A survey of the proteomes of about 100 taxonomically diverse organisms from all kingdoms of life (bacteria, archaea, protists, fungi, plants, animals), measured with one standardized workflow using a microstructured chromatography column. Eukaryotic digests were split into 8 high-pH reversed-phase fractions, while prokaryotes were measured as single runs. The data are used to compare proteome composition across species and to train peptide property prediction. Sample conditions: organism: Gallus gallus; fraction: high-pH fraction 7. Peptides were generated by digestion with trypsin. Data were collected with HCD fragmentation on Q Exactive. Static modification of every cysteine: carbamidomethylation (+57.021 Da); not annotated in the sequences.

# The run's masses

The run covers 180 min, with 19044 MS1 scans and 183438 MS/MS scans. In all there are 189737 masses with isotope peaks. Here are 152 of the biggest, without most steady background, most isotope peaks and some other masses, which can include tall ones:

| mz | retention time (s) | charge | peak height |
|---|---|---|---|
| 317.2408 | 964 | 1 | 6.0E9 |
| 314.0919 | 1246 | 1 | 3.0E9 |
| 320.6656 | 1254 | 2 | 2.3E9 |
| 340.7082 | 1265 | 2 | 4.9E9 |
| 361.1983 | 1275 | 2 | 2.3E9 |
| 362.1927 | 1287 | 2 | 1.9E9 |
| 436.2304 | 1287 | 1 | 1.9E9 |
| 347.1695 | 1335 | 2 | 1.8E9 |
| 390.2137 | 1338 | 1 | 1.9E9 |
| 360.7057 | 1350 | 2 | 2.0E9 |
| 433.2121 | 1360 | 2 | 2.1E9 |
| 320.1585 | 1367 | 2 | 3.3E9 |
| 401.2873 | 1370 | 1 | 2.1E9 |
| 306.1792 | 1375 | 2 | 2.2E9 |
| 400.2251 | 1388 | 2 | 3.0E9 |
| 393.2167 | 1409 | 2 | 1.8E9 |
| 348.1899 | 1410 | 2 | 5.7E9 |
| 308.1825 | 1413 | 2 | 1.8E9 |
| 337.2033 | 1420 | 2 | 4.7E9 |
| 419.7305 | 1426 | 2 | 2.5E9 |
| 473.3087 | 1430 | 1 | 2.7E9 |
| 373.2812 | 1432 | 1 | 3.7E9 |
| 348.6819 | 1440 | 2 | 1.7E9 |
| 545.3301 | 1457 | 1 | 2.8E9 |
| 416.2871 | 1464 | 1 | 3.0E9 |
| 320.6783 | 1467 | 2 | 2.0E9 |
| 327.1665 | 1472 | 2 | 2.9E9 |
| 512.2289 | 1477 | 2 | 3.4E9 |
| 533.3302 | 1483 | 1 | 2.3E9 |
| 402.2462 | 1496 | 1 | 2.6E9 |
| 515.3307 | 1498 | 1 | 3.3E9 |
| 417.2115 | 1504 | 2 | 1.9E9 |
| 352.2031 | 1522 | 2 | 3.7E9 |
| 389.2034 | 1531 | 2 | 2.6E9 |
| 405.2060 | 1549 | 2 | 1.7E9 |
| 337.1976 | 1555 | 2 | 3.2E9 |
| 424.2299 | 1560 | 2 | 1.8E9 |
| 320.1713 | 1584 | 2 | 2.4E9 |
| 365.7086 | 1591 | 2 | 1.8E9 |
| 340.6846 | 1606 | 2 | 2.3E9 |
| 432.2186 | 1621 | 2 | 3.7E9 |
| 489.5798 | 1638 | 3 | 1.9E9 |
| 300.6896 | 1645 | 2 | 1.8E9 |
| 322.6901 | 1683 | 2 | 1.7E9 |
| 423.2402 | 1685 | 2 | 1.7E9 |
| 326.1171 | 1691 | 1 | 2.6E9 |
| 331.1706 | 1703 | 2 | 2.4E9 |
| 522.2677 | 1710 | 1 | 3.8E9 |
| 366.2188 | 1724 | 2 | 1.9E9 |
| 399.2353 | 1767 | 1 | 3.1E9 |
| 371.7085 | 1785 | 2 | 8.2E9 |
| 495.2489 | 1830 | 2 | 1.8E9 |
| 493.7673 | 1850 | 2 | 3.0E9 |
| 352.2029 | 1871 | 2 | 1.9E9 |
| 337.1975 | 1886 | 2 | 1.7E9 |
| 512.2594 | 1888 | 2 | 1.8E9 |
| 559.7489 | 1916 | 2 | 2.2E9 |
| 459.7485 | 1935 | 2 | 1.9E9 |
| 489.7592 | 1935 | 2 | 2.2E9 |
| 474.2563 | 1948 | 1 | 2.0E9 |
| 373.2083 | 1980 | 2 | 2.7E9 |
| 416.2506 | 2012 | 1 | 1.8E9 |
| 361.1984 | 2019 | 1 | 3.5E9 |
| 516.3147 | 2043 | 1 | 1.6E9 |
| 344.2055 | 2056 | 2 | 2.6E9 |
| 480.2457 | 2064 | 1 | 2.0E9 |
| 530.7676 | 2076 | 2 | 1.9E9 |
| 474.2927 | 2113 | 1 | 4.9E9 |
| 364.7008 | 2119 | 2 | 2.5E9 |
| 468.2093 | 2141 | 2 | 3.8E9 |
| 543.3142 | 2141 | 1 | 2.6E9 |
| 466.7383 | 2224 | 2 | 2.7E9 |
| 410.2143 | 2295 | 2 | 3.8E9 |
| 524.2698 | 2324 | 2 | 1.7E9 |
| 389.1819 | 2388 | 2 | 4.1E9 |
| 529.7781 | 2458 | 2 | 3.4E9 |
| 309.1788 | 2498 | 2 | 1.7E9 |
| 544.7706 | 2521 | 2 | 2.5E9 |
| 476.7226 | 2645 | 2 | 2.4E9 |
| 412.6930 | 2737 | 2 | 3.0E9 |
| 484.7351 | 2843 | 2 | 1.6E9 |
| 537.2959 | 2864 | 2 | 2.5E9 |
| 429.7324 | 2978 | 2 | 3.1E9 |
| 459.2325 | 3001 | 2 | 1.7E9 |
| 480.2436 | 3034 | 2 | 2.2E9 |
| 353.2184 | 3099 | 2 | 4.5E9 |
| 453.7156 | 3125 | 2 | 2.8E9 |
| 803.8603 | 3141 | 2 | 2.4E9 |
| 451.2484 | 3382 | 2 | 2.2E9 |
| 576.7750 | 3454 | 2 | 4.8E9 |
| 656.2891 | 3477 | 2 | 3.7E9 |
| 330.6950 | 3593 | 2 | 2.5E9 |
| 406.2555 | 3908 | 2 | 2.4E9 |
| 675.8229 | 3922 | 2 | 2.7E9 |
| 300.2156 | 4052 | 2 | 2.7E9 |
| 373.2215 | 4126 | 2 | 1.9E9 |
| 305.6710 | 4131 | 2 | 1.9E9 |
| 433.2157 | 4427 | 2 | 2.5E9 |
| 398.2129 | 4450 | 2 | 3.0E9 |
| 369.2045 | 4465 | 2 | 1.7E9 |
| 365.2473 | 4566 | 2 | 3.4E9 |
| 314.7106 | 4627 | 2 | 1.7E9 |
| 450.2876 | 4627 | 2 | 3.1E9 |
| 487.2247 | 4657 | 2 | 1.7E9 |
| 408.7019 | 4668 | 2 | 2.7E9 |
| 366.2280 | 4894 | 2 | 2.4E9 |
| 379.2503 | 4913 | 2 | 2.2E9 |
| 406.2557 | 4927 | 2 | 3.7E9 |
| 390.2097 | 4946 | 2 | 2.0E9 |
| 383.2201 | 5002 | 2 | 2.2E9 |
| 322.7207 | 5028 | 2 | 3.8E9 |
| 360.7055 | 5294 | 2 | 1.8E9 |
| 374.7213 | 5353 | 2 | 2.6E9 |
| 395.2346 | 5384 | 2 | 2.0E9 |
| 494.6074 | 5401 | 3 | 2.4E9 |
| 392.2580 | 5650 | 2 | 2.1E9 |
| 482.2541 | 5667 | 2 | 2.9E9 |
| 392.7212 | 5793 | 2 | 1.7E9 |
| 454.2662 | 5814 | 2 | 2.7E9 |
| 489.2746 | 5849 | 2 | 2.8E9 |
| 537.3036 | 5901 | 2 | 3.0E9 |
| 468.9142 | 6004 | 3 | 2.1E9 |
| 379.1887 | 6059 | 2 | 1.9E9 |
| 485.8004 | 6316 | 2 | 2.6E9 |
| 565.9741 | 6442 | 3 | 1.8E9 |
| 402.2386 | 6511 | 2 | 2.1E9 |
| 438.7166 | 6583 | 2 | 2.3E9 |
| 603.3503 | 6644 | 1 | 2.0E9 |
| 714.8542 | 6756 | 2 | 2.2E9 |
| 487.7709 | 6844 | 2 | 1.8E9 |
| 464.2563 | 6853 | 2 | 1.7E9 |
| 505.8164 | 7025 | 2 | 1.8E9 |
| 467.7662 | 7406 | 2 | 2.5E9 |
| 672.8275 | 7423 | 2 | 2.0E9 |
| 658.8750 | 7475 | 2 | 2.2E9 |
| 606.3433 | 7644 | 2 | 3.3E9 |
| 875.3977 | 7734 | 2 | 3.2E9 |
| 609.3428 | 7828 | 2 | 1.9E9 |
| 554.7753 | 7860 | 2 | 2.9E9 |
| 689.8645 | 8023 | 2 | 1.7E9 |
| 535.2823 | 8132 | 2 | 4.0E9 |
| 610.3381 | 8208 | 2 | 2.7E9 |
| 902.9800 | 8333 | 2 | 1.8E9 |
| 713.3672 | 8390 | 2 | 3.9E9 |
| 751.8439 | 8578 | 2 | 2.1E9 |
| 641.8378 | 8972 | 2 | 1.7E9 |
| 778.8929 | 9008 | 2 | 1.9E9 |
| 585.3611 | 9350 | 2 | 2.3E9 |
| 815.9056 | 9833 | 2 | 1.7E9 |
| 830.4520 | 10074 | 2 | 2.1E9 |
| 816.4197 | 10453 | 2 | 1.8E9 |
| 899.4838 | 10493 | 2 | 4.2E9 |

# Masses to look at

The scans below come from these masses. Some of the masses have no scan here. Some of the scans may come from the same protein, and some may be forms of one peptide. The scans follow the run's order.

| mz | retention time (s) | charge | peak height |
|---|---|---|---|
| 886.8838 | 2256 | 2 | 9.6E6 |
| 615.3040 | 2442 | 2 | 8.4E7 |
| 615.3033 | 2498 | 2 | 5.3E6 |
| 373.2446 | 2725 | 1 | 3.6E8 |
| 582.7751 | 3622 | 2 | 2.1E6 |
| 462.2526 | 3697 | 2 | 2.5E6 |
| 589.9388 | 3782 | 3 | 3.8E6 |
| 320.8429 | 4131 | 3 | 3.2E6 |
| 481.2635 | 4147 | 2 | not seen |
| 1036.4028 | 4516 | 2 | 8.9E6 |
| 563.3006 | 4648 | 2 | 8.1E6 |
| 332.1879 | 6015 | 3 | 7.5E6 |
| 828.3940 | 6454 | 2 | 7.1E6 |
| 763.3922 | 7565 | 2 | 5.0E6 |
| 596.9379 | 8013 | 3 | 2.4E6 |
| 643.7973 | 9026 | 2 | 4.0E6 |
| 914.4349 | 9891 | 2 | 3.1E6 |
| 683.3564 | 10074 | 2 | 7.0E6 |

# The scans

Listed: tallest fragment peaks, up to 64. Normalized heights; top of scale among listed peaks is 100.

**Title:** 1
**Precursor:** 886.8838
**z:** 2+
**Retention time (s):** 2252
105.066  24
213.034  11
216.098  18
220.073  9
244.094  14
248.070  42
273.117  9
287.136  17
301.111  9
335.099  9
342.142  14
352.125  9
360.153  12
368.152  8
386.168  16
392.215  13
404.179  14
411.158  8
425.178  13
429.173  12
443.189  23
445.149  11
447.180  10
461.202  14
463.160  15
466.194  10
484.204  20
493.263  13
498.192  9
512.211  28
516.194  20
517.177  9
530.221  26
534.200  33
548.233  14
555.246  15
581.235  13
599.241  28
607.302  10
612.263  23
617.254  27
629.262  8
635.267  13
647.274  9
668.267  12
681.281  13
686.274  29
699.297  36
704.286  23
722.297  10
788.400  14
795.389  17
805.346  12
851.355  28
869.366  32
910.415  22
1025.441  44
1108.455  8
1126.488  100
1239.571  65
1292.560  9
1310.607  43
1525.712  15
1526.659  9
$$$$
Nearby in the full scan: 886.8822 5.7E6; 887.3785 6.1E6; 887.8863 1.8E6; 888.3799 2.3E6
Match: SCSQALTDDSTNTGTSK - secure, 99%
From: FAST kinase domains 5 (FASTKD5, A0A8V0YX29)
Fragment ions:
mz,ion
1126.49,y11
1239.57,y12
1025.44,y10
1310.61,y13
248.07,b2
534.20,b5
910.42,y9
516.19,b5-H2O
216.10,int. SQ
287.14,int. SQA
795.39,y8
463.16,b4
1525.71,y15
404.18,int. STNT
493.26,y5
392.22,y4
445.15,b4-H2O
607.30,y6
517.18,b5-NH3
273.12,int. NTG
647.27,b6
335.10,b3
220.07,a2

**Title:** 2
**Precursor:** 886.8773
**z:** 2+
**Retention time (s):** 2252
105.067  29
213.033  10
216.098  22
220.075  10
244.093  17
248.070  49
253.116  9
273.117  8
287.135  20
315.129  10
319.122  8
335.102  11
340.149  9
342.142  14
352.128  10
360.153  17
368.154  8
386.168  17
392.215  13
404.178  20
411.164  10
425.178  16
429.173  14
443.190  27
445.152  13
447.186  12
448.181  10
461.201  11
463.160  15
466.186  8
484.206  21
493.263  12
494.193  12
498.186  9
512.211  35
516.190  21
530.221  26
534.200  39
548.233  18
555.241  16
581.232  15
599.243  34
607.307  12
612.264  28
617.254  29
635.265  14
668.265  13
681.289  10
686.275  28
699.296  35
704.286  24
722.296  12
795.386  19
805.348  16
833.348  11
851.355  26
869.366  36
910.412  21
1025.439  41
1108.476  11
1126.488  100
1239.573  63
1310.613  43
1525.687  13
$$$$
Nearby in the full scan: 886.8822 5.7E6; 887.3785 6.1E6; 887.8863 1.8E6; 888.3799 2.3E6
Same precursor as scan 1 and at about the same time. Shared peaks include scan 1's y6, y8, y9, y10, y11, y12, y13 and y15.
Match: SCSQALTDDSTNTGTSK - probable, 90%
From: FAST kinase domains 5 (FASTKD5, A0A8V0YX29)
Fragment ions:
mz,ion
1126.49,y11
1239.57,y12
248.07,b2
1310.61,y13
1025.44,y10
534.20,b5
910.41,y9
516.19,b5-H2O
404.18,int. STNT
287.14,int. SQA
795.39,y8
463.16,b4
445.15,b4-H2O
392.22,y4
1525.69,y15
607.31,y6
493.26,y5
1108.48,y11-H2O
335.10,b3
220.08,a2

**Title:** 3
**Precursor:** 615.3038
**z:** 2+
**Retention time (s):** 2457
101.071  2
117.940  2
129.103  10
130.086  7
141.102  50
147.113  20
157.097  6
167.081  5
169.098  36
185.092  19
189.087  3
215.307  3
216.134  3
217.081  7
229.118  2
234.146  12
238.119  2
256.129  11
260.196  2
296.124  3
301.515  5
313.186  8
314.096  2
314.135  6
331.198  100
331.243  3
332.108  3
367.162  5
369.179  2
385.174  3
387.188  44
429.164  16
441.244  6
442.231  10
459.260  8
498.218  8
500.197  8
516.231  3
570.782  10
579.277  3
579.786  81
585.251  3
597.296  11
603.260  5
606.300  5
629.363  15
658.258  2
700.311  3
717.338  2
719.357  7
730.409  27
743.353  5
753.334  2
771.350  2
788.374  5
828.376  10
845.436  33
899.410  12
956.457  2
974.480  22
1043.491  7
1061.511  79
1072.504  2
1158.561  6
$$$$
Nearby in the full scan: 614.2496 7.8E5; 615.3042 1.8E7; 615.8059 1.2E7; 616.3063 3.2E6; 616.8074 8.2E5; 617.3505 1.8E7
Match: APSEDTGLQPSK - secure, 99%
From: Rho GTPase-activating protein 24 (ARHGAP25, A0A1D5PK72)
Fragment ions:
mz,ion
331.20,y3
579.79,y11 2+
1061.51,y10
141.10,a2
387.19,int. DTGL
169.10,b2
845.44,y8
730.41,y7
974.48,y9
147.11,y1
185.09,int. PS
429.16,int. PSED
629.36,y6
234.15,y2
899.41,b9
256.13,b3
129.10,y1-H2O
442.23,y4-NH3
570.78,y11-H2O 2+
459.26,y4
500.20,b5
313.19,y3-H2O
1043.49,y10-H2O
217.08,int. SE
130.09,y1-NH3
314.14,int. PSE
157.10,int. PS-CO
441.24,y4-H2O
1158.56,y11
367.16,b4-H2O
606.30,precursor-H2O 2+
167.08,int. PS-H2O
743.35,a8
189.09,int. SE-CO
332.11,int. SED
296.12,int. PSE-H2O
216.13,y2-H2O
385.17,b4
101.07,immonium Q
771.35,b8
753.33,b8-H2O
314.10,int. SED-H2O
238.12,b3-H2O

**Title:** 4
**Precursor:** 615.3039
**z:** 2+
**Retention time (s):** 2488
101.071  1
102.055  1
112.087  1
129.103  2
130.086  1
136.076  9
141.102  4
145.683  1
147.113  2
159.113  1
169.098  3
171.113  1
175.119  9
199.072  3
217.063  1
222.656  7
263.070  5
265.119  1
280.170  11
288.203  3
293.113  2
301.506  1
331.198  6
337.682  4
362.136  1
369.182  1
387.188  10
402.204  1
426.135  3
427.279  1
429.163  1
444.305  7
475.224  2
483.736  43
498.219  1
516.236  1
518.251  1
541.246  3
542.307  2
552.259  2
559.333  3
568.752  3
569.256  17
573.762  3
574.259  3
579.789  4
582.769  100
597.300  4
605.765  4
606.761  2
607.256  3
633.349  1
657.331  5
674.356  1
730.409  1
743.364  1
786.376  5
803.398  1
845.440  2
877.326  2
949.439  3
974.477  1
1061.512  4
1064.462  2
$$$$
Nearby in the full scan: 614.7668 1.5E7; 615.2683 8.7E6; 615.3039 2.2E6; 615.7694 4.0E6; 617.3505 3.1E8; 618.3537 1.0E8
Same precursor as scan 3. Shared peaks include that scan's b2, y1, y3, y7, y8, y9, y10 and y11 2+.
Match: APSEDTGLQPSK - probable, 90%
From: Rho GTPase-activating protein 24 (ARHGAP25, A0A1D5PK72)
Fragment ions:
mz,ion
331.20,y3
141.10,a2
579.79,y11 2+
1061.51,y10
169.10,b2
129.10,y1-H2O
845.44,y8
147.11,y1
730.41,y7
974.48,y9
130.09,y1-NH3
102.06,immonium E
101.07,immonium Q

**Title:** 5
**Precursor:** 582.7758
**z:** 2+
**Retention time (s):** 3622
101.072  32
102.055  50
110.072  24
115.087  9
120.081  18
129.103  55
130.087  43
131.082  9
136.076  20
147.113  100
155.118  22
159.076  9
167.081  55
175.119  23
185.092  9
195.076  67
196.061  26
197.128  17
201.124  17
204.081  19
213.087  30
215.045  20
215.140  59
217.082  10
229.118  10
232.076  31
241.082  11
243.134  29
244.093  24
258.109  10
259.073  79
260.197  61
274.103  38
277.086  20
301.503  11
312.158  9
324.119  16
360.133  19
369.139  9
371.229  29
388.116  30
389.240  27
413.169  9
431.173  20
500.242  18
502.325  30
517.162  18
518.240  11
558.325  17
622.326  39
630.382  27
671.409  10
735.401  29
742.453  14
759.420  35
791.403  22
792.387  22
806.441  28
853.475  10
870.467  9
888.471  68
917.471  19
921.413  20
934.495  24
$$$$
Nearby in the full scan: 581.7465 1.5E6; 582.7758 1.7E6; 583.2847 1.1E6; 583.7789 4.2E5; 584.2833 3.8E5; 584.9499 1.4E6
Match: EM(+15.99)EEQIEIK - secure, 99%
From: EVI5-like protein isoform X1 (evi5l, A0A8M3AUU5, Danio rerio)
Fragment ions:
mz,ion
147.11,y1
259.07,b2-H2O
888.47,y7
260.20,y2
129.10,y1-H2O
102.06,a1
130.09,y1-NH3
759.42,y6
101.07,immonium Q
388.12,b3-H2O
502.33,y4
213.09,b2-CH4SO
371.23,y3-H2O
389.24,y3
630.38,y5
277.09,b2
517.16,b4-H2O

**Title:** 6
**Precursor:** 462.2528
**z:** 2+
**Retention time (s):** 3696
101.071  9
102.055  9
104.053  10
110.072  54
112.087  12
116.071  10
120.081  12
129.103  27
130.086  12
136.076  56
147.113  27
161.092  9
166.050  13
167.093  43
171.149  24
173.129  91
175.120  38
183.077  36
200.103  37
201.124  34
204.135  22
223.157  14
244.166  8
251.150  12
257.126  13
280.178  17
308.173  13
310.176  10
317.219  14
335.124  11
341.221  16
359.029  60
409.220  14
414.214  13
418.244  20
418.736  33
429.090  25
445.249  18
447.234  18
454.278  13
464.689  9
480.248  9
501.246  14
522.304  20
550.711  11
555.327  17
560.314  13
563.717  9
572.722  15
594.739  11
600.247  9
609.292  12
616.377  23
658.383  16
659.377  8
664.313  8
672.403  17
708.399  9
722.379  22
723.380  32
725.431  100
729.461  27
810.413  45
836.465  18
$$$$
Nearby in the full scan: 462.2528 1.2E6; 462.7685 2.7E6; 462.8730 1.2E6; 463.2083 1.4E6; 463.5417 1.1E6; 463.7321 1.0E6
Match: LSYLHYK - uncertain, 50%; ISYLHYK - uncertain, 50%
From: FAST kinase domains 5 (FASTKD5, A0A8V0YX29)
Fragment ions, taking the likeliest candidate:
mz,ion
173.13,a2
136.08,immonium Y
110.07,immonium H
810.41,y6
201.12,b2
723.38,y5
129.10,y1-H2O
147.11,y1
447.23,y3
501.25,int. SYLH
414.21,int. YLH
560.31,y4
130.09,y1-NH3
310.18,y2

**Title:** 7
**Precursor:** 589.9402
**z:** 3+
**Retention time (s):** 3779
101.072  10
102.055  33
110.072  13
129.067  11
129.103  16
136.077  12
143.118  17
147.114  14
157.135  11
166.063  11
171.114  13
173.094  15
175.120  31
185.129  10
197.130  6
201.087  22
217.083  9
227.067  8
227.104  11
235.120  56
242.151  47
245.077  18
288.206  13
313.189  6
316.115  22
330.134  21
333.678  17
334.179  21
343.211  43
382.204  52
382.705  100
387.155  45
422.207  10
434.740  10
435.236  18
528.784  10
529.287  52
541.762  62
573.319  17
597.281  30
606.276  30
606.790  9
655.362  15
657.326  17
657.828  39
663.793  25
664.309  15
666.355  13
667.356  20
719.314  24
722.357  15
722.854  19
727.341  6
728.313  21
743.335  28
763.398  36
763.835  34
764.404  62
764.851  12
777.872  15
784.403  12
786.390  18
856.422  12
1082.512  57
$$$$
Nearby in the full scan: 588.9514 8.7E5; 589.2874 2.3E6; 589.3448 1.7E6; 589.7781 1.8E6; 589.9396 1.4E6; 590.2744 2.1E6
Match: AGLAEDEPELHEENSK - secure, 99%
From: Cell growth regulator with RING finger domain protein 1 (CGRRF1, A0A8V0Z858)
Fragment ions:
mz,ion
541.76,y9 2+
1082.51,y9
242.15,b3
763.84,y13 2+
102.06,immonium E
597.28,y10-H2O 2+
606.28,y5
743.34,y6
663.79,y11 2+
719.31,y12-H2O 2+
316.12,int. AED
728.31,y12 2+
129.10,y1-H2O
147.11,y1
110.07,immonium H
856.42,y7
129.07,b2
101.07,a2
313.19,b4

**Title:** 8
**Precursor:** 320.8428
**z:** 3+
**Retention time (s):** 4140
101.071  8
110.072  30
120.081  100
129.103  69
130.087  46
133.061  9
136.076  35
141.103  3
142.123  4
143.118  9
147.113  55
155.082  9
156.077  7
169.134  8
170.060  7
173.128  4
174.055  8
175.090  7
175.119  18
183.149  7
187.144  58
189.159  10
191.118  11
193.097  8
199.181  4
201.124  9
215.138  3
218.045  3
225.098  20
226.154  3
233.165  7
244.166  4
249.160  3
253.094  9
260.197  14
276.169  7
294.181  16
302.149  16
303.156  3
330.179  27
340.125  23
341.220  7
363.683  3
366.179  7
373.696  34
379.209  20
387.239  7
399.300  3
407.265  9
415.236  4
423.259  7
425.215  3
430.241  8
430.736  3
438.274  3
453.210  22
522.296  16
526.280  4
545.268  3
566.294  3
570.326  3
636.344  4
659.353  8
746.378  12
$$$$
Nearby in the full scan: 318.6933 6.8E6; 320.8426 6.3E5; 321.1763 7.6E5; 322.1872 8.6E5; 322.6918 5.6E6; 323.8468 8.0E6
Match: TLSHDLFK - secure, 99%
From: Rho GTPase-activating protein 24 (ARHGAP25, A0A1D5PK72)
Fragment ions:
mz,ion
120.08,immonium F
129.10,y1-H2O
187.14,a2
147.11,y1
130.09,y1-NH3
373.70,y6 2+
110.07,immonium H
330.18,y5 2+
340.13,int. SHD
453.21,int. LSHD
225.10,int. SH
294.18,y2
522.30,y4
746.38,y6
201.12,int. LS
407.27,y3
253.09,int. HD
430.24,y7 2+
659.35,y5
366.18,int. HDL
276.17,y2-H2O
173.13,int. LS-CO
215.14,b2

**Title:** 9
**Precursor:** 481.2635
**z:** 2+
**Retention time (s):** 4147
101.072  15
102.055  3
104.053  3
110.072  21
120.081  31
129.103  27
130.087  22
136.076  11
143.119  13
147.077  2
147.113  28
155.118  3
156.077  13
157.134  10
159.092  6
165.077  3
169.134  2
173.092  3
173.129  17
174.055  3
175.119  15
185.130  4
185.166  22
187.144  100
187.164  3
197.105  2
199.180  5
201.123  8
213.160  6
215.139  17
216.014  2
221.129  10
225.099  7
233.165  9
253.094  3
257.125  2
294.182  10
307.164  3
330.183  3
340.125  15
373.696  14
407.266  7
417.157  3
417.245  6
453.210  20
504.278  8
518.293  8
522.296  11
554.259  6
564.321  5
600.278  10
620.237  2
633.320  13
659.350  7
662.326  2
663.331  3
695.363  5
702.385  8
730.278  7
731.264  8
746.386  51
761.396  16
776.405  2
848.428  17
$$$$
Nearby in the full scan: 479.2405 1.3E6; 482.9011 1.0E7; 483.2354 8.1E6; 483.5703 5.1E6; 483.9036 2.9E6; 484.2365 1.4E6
Match: TLSHDLFK at M+1 - secure, 99%
From: Rho GTPase-activating protein 24 (ARHGAP25, A0A1D5PK72)
Fragment ions:
mz,ion
187.14,a2
746.39,y6
120.08,immonium F
147.11,y1
129.10,y1-H2O
130.09,y1-NH3
110.07,immonium H
453.21,int. LSHD
215.14,b2
173.13,int. LS-CO
340.13,int. SHD
373.70,y6 2+
522.30,y4
294.18,y2
201.12,int. LS
504.28,y4-H2O
407.27,y3
659.35,y5
225.10,int. SH
554.26,b5
253.09,int. HD
330.18,y5 2+
197.11,int. SH-CO

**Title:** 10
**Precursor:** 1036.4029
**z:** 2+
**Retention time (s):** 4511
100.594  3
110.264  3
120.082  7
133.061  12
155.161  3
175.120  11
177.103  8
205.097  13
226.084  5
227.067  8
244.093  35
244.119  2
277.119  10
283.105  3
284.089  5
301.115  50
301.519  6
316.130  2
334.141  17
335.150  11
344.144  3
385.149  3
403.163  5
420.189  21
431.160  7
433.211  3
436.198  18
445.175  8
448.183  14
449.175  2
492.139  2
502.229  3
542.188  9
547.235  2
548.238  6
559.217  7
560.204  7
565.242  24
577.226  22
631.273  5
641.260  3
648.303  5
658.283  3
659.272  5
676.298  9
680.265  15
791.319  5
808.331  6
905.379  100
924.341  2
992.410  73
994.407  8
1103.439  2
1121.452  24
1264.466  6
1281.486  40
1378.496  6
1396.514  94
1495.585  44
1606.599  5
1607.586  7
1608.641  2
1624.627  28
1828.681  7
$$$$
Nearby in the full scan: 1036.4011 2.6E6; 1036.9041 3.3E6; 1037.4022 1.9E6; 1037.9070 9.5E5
Match: DQGFEVDCESPQDETCR - secure, 99%
From: Caspase 9 (A0A8V0ZGA5)
Fragment ions:
mz,ion
905.38,y7
1396.51,y11
992.41,y8
301.12,b3
1495.59,y12
1281.49,y10
244.09,b2
1624.63,y13
1121.45,y9
565.24,y4
577.23,b5
420.19,a4
436.20,y3
334.14,int. GFE
680.27,y5
448.18,b4
205.10,int. GF
335.15,y2
175.12,y1
277.12,int. FE
676.30,b6
177.10,int. GF-CO
227.07,b2-NH3
559.22,b5-H2O
560.20,b5-NH3
120.08,immonium F
431.16,b4-NH3
1607.59,y13-NH3
1378.50,y11-H2O
808.33,y6
1264.47,b11
791.32,b7
1606.60,y13-H2O
284.09,b3-NH3
659.27,b6-NH3
226.08,b2-H2O
648.30,a6
658.28,b6-H2O
283.11,b3-H2O
344.14,int. EVD
433.21,int. GFEV
492.14,int. DCES
316.13,int. GFE-H2O
1103.44,y9-H2O
547.24,y4-H2O

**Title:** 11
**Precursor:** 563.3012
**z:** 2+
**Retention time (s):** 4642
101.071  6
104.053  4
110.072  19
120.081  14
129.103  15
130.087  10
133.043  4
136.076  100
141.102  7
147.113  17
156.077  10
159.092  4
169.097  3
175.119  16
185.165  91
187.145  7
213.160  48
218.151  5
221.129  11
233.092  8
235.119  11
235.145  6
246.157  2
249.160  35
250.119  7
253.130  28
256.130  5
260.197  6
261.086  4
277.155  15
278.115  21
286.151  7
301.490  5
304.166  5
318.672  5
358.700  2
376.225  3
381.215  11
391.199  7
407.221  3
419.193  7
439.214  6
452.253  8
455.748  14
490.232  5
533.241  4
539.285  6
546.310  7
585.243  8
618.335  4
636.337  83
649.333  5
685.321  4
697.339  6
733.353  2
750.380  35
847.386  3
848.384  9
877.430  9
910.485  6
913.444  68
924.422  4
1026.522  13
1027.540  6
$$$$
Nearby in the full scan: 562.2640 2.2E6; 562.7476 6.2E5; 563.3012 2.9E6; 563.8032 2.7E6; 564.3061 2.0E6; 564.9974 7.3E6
Match: VLYNPSAYAK - secure, 99%
From: FAST kinase domains 5 (FASTKD5, A0A8V0YX29)
Fragment ions:
mz,ion
136.08,immonium Y
185.17,a2
636.34,y6
913.44,y8
213.16,b2
249.16,int. LY-CO
750.38,y7
278.12,int. YN
147.11,y1
129.10,y1-H2O
277.16,int. LY
1026.52,y9
381.22,y3
130.09,y1-NH3
452.25,y4
250.12,int. YN-CO
419.19,int. PSAY
391.20,int. LYN
539.29,y5
218.15,y2
490.23,int. PSAYA
256.13,int. PSA
318.67,y6 2+
376.23,b3
733.35,y7-NH3

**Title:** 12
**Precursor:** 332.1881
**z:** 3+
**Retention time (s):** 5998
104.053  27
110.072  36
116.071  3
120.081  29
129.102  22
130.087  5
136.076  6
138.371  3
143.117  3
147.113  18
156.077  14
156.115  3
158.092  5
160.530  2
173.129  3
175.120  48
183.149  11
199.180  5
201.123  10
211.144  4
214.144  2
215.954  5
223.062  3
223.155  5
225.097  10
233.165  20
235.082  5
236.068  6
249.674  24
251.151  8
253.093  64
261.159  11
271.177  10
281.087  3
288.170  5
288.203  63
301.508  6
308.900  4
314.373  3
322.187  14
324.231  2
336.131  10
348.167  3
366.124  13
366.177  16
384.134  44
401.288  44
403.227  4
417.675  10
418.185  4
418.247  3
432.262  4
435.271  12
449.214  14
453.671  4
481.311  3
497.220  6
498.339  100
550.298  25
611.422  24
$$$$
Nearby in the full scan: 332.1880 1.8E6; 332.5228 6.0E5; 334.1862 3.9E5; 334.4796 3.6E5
Match: MDHLPLLR - secure, 99%
From: FAST kinase domains 5 (FASTKD5, A0A8V0YX29)
Fragment ions:
mz,ion
498.34,y4
253.09,int. DH
288.20,y2
175.12,y1
401.29,y3
384.13,b3
110.07,immonium H
104.05,immonium M
249.67,y4 2+
611.42,y5
366.18,int. DHL
366.12,b3-H2O
183.15,int. LP-CO
225.10,int. DH-CO
271.18,y2-NH3
251.15,int. HL
497.22,b4
158.09,y1-NH3
223.16,int. HL-CO
432.26,y7 2+
211.14,int. LP
481.31,y4-NH3
324.23,int. LPL

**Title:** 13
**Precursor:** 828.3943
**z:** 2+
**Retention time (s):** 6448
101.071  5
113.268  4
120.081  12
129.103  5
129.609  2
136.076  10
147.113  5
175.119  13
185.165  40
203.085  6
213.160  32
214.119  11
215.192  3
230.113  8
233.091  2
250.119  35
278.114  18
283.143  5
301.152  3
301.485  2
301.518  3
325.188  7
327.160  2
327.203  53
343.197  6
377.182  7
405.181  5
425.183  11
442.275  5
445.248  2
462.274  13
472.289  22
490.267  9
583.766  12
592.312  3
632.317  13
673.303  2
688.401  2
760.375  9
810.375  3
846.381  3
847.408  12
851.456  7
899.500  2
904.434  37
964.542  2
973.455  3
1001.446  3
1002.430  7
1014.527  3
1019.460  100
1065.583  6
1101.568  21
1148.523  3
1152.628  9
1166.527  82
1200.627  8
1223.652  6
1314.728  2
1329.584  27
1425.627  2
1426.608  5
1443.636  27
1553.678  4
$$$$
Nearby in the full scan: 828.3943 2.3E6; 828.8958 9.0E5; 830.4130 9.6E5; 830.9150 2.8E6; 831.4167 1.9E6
Match: IVNYFN(+0.98)GSQCPSLR - secure, 99%
From: Caspase 9 (A0A8V0ZGA5)
Fragment ions:
mz,ion
1019.46,y9
1166.53,y10
327.20,b3
185.17,a2
904.43,y8
250.12,int. NY-CO
213.16,b2
1443.64,y12
1329.58,y11
472.29,y4
278.11,int. NY
462.27,a4
175.12,y1
632.32,y5
847.41,y7
120.08,immonium F
583.77,y10 2+
214.12,int. VN
425.18,int. NYF
136.08,immonium Y
760.38,y6
490.27,b4
1002.43,y9-NH3
377.18,int. VNY
1426.61,y12-NH3
101.07,immonium Q
1148.52,y10-H2O
1001.45,y9-H2O
1425.63,y12-H2O

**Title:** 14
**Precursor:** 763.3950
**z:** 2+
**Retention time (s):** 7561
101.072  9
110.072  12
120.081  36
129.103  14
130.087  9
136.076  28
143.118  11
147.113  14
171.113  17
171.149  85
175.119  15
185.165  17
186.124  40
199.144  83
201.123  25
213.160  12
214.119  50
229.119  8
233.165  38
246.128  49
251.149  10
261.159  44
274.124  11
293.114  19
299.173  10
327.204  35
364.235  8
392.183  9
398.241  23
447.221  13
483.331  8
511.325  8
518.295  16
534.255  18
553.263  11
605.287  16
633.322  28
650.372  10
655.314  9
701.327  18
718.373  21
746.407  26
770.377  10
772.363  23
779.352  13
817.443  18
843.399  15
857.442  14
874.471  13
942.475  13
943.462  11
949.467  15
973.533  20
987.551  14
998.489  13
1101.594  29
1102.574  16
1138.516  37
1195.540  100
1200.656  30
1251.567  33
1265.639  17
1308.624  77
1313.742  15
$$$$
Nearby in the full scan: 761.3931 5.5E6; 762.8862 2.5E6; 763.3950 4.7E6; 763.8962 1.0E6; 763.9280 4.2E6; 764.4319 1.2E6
Match: FLYEVQLN(+0.98)SAVNK - favoured, 80%; FLYEVQLNSAVN(+0.98)K - outside chance, 15%
From: Rho GTPase-activating protein 24 (ARHGAP25, A0A1D5PK72)
Fragment ions, taking the likeliest candidate:
mz,ion
261.16,b2
233.17,a2
120.08,immonium F
633.32,y6
136.08,immonium Y
746.41,y7
973.53,y9
1265.64,b11
518.30,y5
1102.57,y10
857.44,y8-NH3
129.10,y1-H2O
147.11,y1
874.47,y8
553.26,b4
392.18,int. YEV
130.09,y1-NH3
101.07,immonium Q

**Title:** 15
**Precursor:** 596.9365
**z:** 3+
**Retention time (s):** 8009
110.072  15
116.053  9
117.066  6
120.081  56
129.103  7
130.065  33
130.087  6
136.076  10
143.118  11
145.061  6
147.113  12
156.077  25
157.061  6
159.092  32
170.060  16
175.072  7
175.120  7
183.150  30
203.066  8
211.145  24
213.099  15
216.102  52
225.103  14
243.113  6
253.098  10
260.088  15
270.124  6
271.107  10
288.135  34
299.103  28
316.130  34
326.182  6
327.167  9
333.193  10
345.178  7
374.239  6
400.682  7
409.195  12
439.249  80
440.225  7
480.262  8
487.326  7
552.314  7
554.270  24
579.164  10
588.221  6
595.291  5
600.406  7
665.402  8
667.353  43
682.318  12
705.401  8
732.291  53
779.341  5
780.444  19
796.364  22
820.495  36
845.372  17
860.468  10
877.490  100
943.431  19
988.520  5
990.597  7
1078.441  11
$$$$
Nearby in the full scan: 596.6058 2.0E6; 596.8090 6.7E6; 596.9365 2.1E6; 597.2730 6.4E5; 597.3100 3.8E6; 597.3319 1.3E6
Match: GSSDRNDIFNSDFWK at M+1 - secure, 99%
From: Rho GTPase-activating protein 24 (ARHGAP25, A0A1D5PK72)
Fragment ions:
mz,ion
120.08,immonium F
732.29,b7
159.09,immonium W
796.36,y6
943.43,y7
845.37,b8
682.32,y5
147.11,y1
333.19,y2
480.26,y3
129.10,y1-H2O
117.07,a2
130.09,y1-NH3
243.11,b5-H2O 2+
145.06,b2
779.34,y6-NH3
595.29,y4

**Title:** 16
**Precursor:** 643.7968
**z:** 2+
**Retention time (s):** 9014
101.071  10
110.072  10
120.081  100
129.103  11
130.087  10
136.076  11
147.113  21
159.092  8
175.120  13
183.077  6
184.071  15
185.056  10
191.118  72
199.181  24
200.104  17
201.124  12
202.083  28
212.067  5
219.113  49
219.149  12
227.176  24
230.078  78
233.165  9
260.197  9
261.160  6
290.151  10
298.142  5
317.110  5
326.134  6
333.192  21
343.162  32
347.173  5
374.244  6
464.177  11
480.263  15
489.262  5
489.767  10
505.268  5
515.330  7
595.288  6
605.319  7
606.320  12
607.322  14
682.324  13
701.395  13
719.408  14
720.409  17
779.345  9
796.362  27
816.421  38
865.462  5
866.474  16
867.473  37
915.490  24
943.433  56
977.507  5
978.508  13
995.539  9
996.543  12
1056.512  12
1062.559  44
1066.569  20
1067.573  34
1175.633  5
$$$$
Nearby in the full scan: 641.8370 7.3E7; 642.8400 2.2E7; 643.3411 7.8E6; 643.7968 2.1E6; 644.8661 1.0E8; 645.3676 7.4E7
Match: NDIFNSDFWK at M+1 - secure, 99%
From: Rho GTPase-activating protein 24 (ARHGAP25, A0A1D5PK72)
Fragment ions:
mz,ion
120.08,immonium F
230.08,b2
943.43,y7
343.16,b3
202.08,a2
796.36,y6
333.19,y2
147.11,y1
480.26,y3
682.32,y5
1056.51,y8
129.10,y1-H2O
464.18,int. FNSD
130.09,y1-NH3
159.09,immonium W
595.29,y4
326.13,b3-NH3
317.11,int. NSD
212.07,b2-H2O

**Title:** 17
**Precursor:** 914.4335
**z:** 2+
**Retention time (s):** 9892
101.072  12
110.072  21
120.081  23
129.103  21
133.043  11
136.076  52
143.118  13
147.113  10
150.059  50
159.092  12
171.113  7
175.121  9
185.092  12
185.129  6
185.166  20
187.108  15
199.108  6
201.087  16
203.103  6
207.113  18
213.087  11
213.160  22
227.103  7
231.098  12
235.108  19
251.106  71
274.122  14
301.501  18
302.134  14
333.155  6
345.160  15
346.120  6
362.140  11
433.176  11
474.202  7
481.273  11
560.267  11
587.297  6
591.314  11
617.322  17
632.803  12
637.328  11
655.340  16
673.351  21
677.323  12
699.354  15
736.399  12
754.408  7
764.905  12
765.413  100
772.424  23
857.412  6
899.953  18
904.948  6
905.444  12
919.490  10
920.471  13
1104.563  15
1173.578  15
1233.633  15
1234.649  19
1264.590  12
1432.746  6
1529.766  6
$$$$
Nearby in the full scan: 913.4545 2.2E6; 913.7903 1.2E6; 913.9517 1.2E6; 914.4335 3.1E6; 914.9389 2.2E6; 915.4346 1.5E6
Match: VLGSTSGAVFGQCLAETM - probable, 90%
From: Rho GTPase-activating protein 24 (ARHGAP25, A0A1D5PK72)
Fragment ions:
mz,ion
251.11,y2
150.06,y1
120.08,immonium F
772.42,b9
213.16,b2
673.35,b8
185.17,a2
655.34,b8-H2O
345.16,int. CLA
1104.56,b12
302.13,int. AET
101.07,immonium Q
1264.59,b13
133.04,immonium C(cam)
433.18,y4-H2O
362.14,y3-H2O
919.49,b10
474.20,int. CLAE
754.41,b9-H2O
346.12,int. GQC
333.16,int. FGQ

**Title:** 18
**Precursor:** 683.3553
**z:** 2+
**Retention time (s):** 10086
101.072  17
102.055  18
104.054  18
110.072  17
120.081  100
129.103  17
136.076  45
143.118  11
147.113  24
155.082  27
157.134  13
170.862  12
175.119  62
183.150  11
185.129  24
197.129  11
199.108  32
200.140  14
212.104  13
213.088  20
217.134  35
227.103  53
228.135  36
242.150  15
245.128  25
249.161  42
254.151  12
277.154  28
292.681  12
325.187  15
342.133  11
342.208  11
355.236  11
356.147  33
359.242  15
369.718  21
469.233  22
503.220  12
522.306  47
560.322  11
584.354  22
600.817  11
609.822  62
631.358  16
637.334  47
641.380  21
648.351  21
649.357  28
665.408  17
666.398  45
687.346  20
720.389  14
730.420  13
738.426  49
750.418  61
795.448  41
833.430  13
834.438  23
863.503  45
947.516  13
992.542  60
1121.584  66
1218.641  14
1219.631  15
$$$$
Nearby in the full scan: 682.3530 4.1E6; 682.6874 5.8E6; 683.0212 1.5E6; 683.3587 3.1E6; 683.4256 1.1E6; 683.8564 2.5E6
Match: FPEELIDYALR - secure, 99%
From: FAST kinase domains 5 (FASTKD5, A0A8V0YX29)
Fragment ions:
mz,ion
120.08,immonium F
1121.58,y9
175.12,y1
609.82,y10 2+
750.42,y6
992.54,y8
227.10,int. PE
637.33,y5
522.31,y4
863.50,y7
136.08,immonium Y
217.13,a2
356.15,int. PEE
199.11,int. PE-CO
245.13,b2
185.13,int. AL
469.23,int. PEEL
102.06,immonium E
359.24,y3
1218.64,y10
157.13,int. AL-CO
503.22,b4
600.82,y10-H2O 2+

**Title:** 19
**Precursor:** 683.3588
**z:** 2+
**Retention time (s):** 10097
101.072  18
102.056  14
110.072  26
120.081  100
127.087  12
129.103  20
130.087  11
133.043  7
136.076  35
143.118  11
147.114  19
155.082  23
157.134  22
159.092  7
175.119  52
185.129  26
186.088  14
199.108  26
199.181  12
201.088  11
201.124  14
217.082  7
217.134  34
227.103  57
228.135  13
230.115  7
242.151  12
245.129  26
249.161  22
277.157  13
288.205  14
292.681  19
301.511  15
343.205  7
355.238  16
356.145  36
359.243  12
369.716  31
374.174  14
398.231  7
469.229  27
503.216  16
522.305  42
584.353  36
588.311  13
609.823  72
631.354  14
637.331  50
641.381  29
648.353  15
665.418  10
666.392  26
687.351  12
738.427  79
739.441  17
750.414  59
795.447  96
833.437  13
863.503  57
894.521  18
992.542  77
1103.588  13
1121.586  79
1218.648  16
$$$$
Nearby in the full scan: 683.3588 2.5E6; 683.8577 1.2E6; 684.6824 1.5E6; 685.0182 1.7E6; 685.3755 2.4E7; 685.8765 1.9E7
Same precursor as scan 18 and at about the same time. The peaks in common include that scan's y4, y5, y6, y7, y8, y9, y10 and y10 2+.
Match: FPEELIDYALR - secure, 99%
From: FAST kinase domains 5 (FASTKD5, A0A8V0YX29)
Fragment ions:
mz,ion
120.08,immonium F
1121.59,y9
992.54,y8
609.82,y10 2+
750.41,y6
227.10,int. PE
863.50,y7
175.12,y1
637.33,y5
522.31,y4
356.15,int. PEE
136.08,immonium Y
217.13,a2
469.23,int. PEEL
199.11,int. PE-CO
185.13,int. AL
245.13,b2
157.13,int. AL-CO
1218.65,y10
503.22,b4
288.21,y2
374.17,b3
102.06,immonium E
1103.59,y9-H2O
359.24,y3

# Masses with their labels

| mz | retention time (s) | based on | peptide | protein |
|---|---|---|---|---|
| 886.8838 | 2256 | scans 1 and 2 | SCSQALTDDSTNTGTSK | FASTKD5 |
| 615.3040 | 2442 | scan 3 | APSEDTGLQPSK | ARHGAP25 |
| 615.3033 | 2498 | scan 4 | APSEDTGLQPSK | ARHGAP25 |
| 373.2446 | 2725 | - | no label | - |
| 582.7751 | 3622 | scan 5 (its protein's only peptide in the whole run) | EM(+15.99)EEQIEIK | evi5l (rests on one peptide) |
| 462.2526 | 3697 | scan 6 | LSYLHYK (I or L uncertain) | FASTKD5 |
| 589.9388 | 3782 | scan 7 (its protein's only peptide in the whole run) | AGLAEDEPELHEENSK | CGRRF1 (rests on one peptide) |
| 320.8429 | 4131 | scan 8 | TLSHDLFK | ARHGAP25 |
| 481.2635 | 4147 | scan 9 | TLSHDLFK at M+1 | ARHGAP25 |
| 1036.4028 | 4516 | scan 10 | DQGFEVDCESPQDETCR | Caspase 9 (A0A8V0ZGA5) |
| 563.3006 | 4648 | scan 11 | VLYNPSAYAK | FASTKD5 |
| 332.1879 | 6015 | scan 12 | MDHLPLLR | FASTKD5 |
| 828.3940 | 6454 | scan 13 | IVNYFN(+0.98)GSQCPSLR | Caspase 9 (A0A8V0ZGA5) |
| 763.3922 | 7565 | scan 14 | FLYEVQLN(+0.98)SAVNK (site uncertain) | ARHGAP25 |
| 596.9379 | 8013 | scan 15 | GSSDRNDIFNSDFWK at M+1 | ARHGAP25 |
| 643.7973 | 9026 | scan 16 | NDIFNSDFWK at M+1 | ARHGAP25 |
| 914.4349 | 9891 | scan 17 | VLGSTSGAVFGQCLAETM | ARHGAP25 |
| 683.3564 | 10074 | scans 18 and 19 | FPEELIDYALR | FASTKD5 |

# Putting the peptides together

- Scans 1, 2, 6, 11, 12, 18 and 19: 5 peptides of FAST kinase domains 5 (FASTKD5, A0A8V0YX29). These scans cover residues 64-73, 85-101, 413-420, 530-540 and 800-806 of its 817 residues.
- Scans 3, 4, 8, 9, 14, 15, 16 and 17: 6 peptides of Rho GTPase-activating protein 24 (ARHGAP25, A0A1D5PK72). These scans cover residues 148-165, 294-306, 418-429, 462-476 and 494-501 of its 664 residues.
- Scans 10 and 13: 2 peptides of Caspase 9 (A0A8V0ZGA5). These scans cover residues 322-335 and 352-368 of its 475 residues.